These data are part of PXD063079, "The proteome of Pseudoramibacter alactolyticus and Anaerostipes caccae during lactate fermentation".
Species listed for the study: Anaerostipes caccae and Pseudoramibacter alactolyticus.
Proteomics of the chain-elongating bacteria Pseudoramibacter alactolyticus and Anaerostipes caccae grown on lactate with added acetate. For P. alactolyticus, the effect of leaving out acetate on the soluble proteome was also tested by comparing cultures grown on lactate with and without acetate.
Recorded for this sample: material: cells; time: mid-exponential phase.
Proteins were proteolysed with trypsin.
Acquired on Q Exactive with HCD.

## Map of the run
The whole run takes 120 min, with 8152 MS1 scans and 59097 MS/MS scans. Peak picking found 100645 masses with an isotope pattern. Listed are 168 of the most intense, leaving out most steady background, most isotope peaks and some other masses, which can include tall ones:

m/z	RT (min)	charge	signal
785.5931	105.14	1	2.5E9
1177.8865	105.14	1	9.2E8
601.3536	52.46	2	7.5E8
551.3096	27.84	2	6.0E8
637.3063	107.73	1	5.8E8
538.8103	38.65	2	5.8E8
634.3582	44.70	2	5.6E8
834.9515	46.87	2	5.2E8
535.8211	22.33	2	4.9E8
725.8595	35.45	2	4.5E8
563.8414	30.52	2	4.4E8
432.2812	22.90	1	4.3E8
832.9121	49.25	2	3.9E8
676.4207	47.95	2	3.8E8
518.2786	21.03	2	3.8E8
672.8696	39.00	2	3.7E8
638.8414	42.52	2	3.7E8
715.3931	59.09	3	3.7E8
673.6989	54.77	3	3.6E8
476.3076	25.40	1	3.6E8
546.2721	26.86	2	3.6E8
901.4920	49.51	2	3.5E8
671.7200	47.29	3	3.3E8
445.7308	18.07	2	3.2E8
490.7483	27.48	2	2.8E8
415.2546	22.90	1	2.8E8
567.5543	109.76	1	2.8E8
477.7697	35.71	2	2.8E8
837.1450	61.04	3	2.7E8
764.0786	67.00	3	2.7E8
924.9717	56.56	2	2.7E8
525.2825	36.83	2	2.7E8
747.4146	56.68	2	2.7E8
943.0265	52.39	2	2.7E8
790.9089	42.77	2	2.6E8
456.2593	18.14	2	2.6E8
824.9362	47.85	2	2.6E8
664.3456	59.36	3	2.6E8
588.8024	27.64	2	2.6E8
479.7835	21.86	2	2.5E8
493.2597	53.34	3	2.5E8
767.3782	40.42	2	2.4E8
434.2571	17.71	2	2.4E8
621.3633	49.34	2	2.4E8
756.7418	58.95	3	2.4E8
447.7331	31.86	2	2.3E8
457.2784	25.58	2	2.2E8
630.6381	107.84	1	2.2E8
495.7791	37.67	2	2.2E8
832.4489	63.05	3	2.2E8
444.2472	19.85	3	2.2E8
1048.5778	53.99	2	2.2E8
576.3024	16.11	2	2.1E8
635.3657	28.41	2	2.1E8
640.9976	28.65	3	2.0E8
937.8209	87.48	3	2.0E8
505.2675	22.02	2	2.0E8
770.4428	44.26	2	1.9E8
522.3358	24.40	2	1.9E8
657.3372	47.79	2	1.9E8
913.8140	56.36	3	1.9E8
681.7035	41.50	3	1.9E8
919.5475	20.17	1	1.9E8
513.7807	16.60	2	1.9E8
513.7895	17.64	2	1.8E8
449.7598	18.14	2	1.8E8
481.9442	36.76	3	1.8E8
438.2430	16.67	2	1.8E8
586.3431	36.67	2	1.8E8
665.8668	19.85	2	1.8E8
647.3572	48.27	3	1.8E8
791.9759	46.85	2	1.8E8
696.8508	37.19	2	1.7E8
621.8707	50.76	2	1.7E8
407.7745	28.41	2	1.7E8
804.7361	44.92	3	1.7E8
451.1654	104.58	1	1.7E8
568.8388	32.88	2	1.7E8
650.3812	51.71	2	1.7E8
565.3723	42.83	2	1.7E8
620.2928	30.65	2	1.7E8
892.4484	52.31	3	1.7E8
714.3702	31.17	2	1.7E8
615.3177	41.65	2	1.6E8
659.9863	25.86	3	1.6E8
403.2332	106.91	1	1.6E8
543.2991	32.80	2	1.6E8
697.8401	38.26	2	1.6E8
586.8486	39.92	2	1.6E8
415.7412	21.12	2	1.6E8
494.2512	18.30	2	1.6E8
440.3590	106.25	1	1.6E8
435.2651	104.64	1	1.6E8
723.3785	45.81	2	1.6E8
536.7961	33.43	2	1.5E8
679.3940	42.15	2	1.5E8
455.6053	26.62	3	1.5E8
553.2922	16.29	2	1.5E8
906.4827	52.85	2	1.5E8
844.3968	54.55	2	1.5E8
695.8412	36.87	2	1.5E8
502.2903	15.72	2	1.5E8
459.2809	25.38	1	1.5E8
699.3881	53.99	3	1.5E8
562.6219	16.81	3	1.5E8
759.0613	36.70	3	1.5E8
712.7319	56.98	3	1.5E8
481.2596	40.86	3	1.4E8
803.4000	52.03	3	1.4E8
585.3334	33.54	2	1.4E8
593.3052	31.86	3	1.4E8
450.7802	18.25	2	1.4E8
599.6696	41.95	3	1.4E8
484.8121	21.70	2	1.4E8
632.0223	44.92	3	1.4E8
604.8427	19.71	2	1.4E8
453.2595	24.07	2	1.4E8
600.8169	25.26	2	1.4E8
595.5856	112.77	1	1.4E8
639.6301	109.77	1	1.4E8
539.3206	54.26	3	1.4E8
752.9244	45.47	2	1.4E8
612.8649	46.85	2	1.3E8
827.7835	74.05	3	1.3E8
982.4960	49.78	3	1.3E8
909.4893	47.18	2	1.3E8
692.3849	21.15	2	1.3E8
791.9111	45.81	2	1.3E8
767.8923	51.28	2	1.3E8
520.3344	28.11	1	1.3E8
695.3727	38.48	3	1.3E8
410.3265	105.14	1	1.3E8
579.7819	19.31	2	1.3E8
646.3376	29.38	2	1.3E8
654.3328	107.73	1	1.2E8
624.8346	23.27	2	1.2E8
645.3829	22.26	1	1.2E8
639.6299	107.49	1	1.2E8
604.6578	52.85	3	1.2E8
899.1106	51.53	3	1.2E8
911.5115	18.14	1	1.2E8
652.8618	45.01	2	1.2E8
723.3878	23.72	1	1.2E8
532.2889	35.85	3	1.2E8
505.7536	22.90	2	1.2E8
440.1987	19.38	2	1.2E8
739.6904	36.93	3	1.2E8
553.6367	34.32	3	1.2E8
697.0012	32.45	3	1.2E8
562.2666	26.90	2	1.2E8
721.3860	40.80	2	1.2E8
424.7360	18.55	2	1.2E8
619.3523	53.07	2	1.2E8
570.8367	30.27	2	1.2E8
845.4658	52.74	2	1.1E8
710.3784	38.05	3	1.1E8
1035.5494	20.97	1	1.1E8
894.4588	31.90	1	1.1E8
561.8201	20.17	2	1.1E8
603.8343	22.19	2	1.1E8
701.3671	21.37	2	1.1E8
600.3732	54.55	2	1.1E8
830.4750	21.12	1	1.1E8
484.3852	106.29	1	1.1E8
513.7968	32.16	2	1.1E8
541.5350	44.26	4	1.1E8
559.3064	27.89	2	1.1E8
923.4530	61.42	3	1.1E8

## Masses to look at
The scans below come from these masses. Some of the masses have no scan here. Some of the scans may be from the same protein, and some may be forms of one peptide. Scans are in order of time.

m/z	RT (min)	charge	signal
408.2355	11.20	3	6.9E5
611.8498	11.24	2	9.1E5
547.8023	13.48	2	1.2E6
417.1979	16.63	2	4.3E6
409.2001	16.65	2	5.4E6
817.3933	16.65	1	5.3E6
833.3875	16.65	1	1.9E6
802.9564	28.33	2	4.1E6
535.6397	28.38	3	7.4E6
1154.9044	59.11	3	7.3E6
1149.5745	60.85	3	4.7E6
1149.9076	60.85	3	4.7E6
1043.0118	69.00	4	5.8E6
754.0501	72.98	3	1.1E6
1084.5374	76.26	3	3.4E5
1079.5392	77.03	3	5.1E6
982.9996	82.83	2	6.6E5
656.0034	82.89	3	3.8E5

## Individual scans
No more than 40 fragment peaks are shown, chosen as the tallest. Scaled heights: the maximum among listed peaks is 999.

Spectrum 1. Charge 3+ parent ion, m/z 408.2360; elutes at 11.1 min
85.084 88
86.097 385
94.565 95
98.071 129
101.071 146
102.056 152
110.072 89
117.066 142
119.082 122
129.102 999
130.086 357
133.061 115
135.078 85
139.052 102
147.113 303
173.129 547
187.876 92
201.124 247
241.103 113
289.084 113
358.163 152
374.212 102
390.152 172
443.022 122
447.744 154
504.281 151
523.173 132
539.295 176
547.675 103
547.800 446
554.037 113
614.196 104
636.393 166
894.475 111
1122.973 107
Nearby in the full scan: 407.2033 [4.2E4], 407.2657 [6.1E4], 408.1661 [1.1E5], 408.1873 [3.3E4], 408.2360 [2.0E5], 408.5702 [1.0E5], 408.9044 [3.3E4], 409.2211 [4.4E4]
Proposed peptide: KSLEEHRPVK [99%]
Fragment matches: imm L/I 86.097, imm E 102.056, imm H 110.072, y1-H2O 129.102, y1-NH3 130.086, y1 147.113, y6-H2O++ 374.212, y7++ 447.744, y8++ 504.281, y9-NH3++ 539.295, y9++ 547.800, y5 636.393, y7 894.475

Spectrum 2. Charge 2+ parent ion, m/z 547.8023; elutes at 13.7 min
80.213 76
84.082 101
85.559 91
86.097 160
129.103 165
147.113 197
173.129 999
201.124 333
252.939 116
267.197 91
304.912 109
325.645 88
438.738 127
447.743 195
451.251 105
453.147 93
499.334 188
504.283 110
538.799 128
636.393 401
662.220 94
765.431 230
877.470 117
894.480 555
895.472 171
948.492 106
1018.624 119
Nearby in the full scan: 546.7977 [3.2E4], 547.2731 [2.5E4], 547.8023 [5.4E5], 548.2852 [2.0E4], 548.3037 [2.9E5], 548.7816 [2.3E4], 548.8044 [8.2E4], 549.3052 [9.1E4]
Against scan 1, the neutral mass is about 128.10 Da lighter. Shared peaks include scan 1's y1, y5, y7, y7++ and y8++.
Proposed peptide: SLEEHRPVK [99%]
Fragment matches: imm K-NH3 84.082, imm L/I 86.097, y1-H2O 129.103, y1 147.113, a2 173.129, b2 201.124, y7-H2O++ 438.738, y7++ 447.743, y4 499.334, y8++ 504.283, parent-H2O++ 538.799, y5 636.393, y6 765.431, y7 894.480, b8 948.492

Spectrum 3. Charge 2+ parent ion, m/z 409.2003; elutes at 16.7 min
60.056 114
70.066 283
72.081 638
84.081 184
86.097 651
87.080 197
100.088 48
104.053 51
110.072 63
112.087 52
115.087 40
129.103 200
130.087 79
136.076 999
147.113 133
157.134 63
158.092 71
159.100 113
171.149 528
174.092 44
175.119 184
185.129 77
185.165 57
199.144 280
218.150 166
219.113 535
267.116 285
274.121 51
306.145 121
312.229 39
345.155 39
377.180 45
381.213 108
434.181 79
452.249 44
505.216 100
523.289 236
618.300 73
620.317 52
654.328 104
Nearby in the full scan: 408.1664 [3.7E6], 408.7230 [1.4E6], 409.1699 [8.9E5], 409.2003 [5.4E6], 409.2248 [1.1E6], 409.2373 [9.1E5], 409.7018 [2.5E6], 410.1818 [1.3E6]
Proposed peptide: YMAAYAK [99%]
Fragment matches: imm K-NH3 84.081, imm M 104.053, y1-H2O 129.103, y1-NH3 130.087, imm Y 136.076, y1 147.113, y2 218.150, a2 267.116, int. MAA 274.121, int. AAY 306.145, int. AAYA 377.180, y3 381.213, y4 452.249, y5 523.289, y6 654.328

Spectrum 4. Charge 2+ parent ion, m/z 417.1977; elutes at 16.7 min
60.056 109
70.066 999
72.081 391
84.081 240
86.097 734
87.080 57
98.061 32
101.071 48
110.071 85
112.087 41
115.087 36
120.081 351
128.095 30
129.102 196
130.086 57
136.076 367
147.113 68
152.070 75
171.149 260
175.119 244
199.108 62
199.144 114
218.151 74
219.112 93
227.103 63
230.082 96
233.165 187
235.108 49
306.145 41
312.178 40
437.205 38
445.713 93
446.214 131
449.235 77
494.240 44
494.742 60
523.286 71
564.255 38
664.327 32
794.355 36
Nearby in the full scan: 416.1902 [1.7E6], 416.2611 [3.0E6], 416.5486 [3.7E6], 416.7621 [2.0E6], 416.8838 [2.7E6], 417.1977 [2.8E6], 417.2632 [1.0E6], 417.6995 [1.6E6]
Compared with scan 3, the neutral mass is about 15.99 Da heavier. Recurring here: scan 3's y1, y2 and y5.
Proposed peptide: YM(+15.99)AAYAK [90%]
Fragment matches: imm K-NH3 84.081, y1-H2O 129.102, y1-NH3 130.086, imm Y 136.076, y1 147.113, y2 218.151, y5 523.286

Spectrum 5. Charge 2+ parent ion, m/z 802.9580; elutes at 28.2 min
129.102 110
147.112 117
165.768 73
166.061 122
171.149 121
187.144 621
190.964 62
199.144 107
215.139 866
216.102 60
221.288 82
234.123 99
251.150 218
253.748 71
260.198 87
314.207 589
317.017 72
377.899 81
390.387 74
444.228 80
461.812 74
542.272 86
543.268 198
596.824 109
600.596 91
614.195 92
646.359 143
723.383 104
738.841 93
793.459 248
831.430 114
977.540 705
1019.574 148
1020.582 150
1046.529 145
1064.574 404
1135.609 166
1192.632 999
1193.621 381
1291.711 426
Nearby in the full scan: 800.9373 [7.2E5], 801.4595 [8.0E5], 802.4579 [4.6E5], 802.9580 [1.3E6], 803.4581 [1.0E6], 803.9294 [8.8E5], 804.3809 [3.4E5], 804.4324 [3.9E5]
Proposed peptide: TIVVGASPSPHADILK [99%]
Fragment matches: y1-H2O 129.102, y1 147.112, int. VV-CO 171.149, a2 187.144, int. VV 199.144, b2 215.139, y2 260.198, b3 314.207, y12++ 596.824, y13++ 646.359, y7 793.459, y9 977.540, y10 1064.574, y11 1135.609, y12 1192.632, y13 1291.711

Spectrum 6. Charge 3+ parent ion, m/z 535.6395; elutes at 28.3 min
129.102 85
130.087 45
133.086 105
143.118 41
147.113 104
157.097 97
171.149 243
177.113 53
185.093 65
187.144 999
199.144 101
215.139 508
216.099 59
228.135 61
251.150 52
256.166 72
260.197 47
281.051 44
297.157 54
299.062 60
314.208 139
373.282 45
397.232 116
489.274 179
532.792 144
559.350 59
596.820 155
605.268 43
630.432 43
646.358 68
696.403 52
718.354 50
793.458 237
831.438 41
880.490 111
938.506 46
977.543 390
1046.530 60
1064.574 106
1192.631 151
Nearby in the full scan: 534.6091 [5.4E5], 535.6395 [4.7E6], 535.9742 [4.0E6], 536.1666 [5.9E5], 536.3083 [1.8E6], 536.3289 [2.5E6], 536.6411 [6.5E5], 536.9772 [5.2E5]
Same neutral mass as scan 5, at another charge and at about the same time. Shared peaks include that scan's y1, y2, y7, y9, y10, y12, y12++ and y13++.
Proposed peptide: TIVVGASPSPHADILK [99%]
Fragment matches: y1-H2O 129.102, y1-NH3 130.087, y1 147.113, int. VG 157.097, int. VV-CO 171.149, int. SP 185.093, y3++ 187.144, int. VV 199.144, b2 215.139, int. GAS 216.099, int. VGA 228.135, int. VVG 256.166, y2 260.197, b3 314.208, y3 373.282, y7++ 397.232, y9++ 489.274, y10++ 532.792, y5 559.350, y12++ 596.820, int. PSPHAD 605.268, y13++ 646.358, y6 696.403, y7 793.458, y8 880.490, y9 977.543, y10 1064.574, y12 1192.631

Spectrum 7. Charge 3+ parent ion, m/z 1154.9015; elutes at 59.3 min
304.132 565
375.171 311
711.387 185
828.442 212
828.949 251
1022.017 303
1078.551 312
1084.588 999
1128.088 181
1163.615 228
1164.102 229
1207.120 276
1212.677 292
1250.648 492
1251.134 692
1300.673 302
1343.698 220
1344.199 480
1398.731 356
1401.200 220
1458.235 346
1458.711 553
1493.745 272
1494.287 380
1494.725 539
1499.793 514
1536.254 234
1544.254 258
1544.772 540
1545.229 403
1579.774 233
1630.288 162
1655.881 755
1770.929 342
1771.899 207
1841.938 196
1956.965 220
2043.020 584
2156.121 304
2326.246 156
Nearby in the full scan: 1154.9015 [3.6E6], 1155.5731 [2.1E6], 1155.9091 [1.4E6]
Proposed peptide: GM(+15.99)VATANDSVSSAVISNADGVTGEKPLYFFLER selected as M+1 [95%] or GM(+15.99)VATAN(+0.98)DSVSSAVISNADGVTGEKPLYFFLER [5%]
A deamidated peptide is hard to tell from a heavier isotope of the unmodified one.
Fragment matches under the best match: b3 304.132, b4 375.171, y5 711.387, y14++ 828.442, y14++ isotope 828.949, y18++ 1022.017, y19++ 1078.551, y8 1084.588, y20++ 1128.088, y21++ 1163.615, y22++ 1207.120, y9 1212.677, y23++ 1250.648, y25++ 1343.698, y25++ isotope 1344.199, y11 1398.731, y26++ 1401.200, y27++ 1458.235, y28++ 1493.745, y12 1499.793, y29++ 1544.254, b31++ 1579.774, y14 1655.881, y15 1770.929, y16 1841.938, y18 2043.020, y19 2156.121, y21 2326.246

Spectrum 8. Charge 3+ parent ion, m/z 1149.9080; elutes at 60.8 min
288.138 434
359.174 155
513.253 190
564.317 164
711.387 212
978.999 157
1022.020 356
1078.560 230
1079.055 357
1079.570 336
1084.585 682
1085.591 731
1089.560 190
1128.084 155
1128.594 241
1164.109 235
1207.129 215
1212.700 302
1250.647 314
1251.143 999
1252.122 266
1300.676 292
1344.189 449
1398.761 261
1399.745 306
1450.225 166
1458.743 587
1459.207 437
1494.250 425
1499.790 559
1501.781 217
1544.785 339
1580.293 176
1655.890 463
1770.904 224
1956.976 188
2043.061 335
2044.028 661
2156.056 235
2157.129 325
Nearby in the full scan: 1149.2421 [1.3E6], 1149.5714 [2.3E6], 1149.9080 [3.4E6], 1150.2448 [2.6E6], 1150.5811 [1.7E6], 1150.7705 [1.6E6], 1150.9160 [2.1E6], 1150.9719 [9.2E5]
Proposed peptide: GMVATANDSVSSAVISN(+0.98)ADGVTGEKPLYFFLER selected as M+1 [90%]
Fragment matches: b3 288.138, b4 359.174, b6-H2O 513.253, y4 564.317, y5 711.387, y17++ 978.999, y19++ 1079.055, y8 1084.585, y8 isotope 1085.591, y20++ 1128.594, y21++ 1164.109, y9 1212.700, y23++ 1251.143, y24++ 1300.676, y25++ 1344.189, y11 1398.761, y27-NH3++ 1450.225, y27++ 1458.743, y28++ 1494.250, y12 1499.790, y29++ 1544.785, y30++ 1580.293, y14 1655.890, y15 1770.904, y17 1956.976, y18 2044.028, y19 2157.129

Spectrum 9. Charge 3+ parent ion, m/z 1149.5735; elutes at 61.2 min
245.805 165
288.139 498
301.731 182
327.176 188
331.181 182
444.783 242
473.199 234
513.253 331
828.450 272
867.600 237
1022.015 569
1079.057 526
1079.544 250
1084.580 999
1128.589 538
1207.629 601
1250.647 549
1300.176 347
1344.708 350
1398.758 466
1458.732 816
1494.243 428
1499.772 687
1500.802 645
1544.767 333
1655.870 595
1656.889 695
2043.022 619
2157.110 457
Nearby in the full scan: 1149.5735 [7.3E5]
Proposed peptide: GMVATAN(+0.98)DSVSSAVISNADGVTGEKPLYFFLER [30%] or GMVATANDSVSSAVISN(+0.98)ADGVTGEKPLYFFLER [10%] or other [60%]
Same sequence; the site is what is uncertain.
Fragment matches under the best match: b3 288.139, b6-H2O 513.253, y14++ 828.450, y18++ 1022.015, y8 1084.580, y23++ 1250.647, y24++ 1300.176, y11 1398.758, y27++ 1458.732, y28++ 1494.243, y12 1499.772, y29++ 1544.767, y14 1655.870, y18 2043.022

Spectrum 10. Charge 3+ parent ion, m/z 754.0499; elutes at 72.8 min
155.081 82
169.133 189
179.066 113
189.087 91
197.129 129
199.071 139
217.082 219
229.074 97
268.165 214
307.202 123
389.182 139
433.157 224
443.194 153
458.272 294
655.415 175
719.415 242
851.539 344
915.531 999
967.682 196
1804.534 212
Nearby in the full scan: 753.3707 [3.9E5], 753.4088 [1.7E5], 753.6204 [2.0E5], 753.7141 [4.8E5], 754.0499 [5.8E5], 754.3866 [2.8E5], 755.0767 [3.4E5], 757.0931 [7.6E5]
Proposed peptide: DTDTPLGVMDGLEPVLM(+15.99)GLAAK selected as M+1 [60%] or other [40%]
Fragment matches: int. PV-CO 169.133, a2 189.087, int. PV 197.129, b2-H2O 199.071, b2 217.082, int. PLG 268.165, b4 433.157, y9++ 458.272, y7-CH4SO 655.415, y7 719.415, y9-CH4SO 851.539, y9 915.531

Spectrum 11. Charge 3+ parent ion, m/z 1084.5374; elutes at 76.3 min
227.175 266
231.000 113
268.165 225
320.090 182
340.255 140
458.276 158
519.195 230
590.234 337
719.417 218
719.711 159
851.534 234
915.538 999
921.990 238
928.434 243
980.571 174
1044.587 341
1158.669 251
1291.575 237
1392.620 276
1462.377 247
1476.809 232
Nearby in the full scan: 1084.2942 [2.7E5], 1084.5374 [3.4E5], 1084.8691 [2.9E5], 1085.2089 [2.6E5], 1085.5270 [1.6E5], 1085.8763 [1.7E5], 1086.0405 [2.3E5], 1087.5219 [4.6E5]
Proposed peptide: C(+57.02)FIDAIEKDTDTPLGVM(+15.99)DGLEPVLM(+15.99)GLAAK [60%] or other [40%]
Fragment matches: int. PLG 268.165, y9++ 458.276, y7 719.417, y9 915.538, y18++ 921.990, y10 1044.587, b11-NH3 1291.575, b12-NH3 1392.620

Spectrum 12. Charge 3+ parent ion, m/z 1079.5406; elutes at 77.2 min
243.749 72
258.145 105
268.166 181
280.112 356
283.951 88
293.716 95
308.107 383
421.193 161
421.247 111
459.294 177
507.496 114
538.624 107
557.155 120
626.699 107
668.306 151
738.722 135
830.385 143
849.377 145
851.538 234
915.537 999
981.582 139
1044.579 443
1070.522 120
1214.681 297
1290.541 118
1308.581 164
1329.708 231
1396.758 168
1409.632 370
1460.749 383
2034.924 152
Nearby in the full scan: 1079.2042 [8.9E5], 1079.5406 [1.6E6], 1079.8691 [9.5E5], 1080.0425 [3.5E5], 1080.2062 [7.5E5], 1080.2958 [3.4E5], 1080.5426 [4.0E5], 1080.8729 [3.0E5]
Proposed peptide: C(+57.02)FIDAIEKDTDTPLGVMDGLEPVLM(+15.99)GLAAK selected as M+1 [80%] or C(+57.02)FIDAIEKDTDTPLGVMDGLEP(+15.99)VLMGLAAK selected as M+1 [5%]
Same sequence; the site is what is uncertain.
Fragment matches under the best match: int. EK 258.145, int. PLG 268.166, a2 280.112, b2 308.107, b3 421.193, y5 459.294, b15-NH3++ 830.385, b7 849.377, y9-CH4SO 851.538, y9 915.537, y10 1044.579, y12 1214.681, b11 1308.581, y13 1329.708, y14-CH4SO 1396.758, b12 1409.632, y14 1460.749

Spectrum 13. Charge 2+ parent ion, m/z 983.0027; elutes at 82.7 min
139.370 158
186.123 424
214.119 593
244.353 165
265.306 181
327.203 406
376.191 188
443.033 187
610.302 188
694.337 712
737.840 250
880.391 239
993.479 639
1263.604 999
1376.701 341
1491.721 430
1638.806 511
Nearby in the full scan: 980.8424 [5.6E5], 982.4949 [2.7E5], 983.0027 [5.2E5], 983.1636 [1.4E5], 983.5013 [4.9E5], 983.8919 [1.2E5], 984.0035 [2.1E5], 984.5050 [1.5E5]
Proposed peptide: NVIFDIGNVLADFGWER [99%]
Fragment matches: a2 186.123, b2 214.119, b3 327.203, y5 694.337, y13-NH3++ 737.840, y7 880.391, y8 993.479, y11 1263.604, y12 1376.701, y13 1491.721, y14 1638.806

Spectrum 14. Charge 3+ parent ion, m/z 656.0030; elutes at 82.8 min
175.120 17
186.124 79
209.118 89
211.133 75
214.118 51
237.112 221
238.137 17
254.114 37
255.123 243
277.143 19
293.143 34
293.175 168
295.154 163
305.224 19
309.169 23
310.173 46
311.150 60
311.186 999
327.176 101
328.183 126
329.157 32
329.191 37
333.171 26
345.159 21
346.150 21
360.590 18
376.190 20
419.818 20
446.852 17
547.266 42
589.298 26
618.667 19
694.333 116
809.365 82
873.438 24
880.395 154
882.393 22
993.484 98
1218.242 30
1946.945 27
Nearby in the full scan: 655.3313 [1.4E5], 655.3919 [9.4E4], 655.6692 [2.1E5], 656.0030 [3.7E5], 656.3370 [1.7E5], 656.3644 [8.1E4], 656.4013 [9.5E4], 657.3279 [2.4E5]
Proposed peptide: NVIFDIGNVLADFGWER selected as M+1 [99%]
Fragment matches: y1 175.120, a2 186.124, b2 214.118, y3-NH3++ 237.112, b3-NH3 310.173, int. IFD 376.190, y4 547.266, b5 589.298, y5 694.333, y6 809.365, b8 873.438, y7 880.395, y8 993.484

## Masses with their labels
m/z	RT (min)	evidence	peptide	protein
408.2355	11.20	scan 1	KSLEEHRPVK	Oxidoreductase, NAD-binding domain protein (B0MFP2)
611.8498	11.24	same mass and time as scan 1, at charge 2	KSLEEHRPVK	Oxidoreductase, NAD-binding domain protein (B0MFP2)
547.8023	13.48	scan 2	SLEEHRPVK	Oxidoreductase, NAD-binding domain protein (B0MFP2)
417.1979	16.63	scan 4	YM(+15.99)AAYAK	Oxidoreductase, NAD-binding domain protein (B0MFP2)
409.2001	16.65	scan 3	YMAAYAK	Oxidoreductase, NAD-binding domain protein (B0MFP2)
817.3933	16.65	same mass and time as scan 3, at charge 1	YMAAYAK	Oxidoreductase, NAD-binding domain protein (B0MFP2)
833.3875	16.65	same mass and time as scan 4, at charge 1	YM(+15.99)AAYAK	Oxidoreductase, NAD-binding domain protein (B0MFP2)
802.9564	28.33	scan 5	TIVVGASPSPHADILK	Lipoprotein (B0MHT0)
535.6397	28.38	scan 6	TIVVGASPSPHADILK	Lipoprotein (B0MHT0)
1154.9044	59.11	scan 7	GM(+15.99)VATANDSVSSAVISNADGVTGEKPLYFFLER selected as M+1	Oxidoreductase, NAD-binding domain protein (B0MFP2)
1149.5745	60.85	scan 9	GMVATAN(+0.98)DSVSSAVISNADGVTGEKPLYFFLER (only a guess)	Oxidoreductase, NAD-binding domain protein (B0MFP2), if the peptide is right
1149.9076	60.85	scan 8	GMVATANDSVSSAVISN(+0.98)ADGVTGEKPLYFFLER selected as M+1	Oxidoreductase, NAD-binding domain protein (B0MFP2)
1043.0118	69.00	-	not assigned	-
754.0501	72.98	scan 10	DTDTPLGVMDGLEPVLM(+15.99)GLAAK selected as M+1 (uncertain)	Oxidoreductase, NAD-binding domain protein (B0MFP2), if the peptide is right
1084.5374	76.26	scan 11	C(+57.02)FIDAIEKDTDTPLGVM(+15.99)DGLEPVLM(+15.99)GLAAK (uncertain)	Oxidoreductase, NAD-binding domain protein (B0MFP2), if the peptide is right
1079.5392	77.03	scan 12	C(+57.02)FIDAIEKDTDTPLGVMDGLEPVLM(+15.99)GLAAK selected as M+1 (site uncertain)	Oxidoreductase, NAD-binding domain protein (B0MFP2)
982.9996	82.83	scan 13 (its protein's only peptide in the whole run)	NVIFDIGNVLADFGWER	HAD hydrolase, family IA, variant 3 (B0MFS3) (rests on one peptide)
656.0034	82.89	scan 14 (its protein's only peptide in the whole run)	NVIFDIGNVLADFGWER selected as M+1	HAD hydrolase, family IA, variant 3 (B0MFS3) (rests on one peptide)

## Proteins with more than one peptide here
- Scans 1, 2, 3, 4, 7, 8 and 12: 5 peptides of Oxidoreductase, NAD-binding domain protein (ANACAC_02141, B0MFP2, Anaerostipes caccae). These scans cover residues 249-288 and 292-331 of its 337 residues. Scans 9, 10 and 11 may belong here too.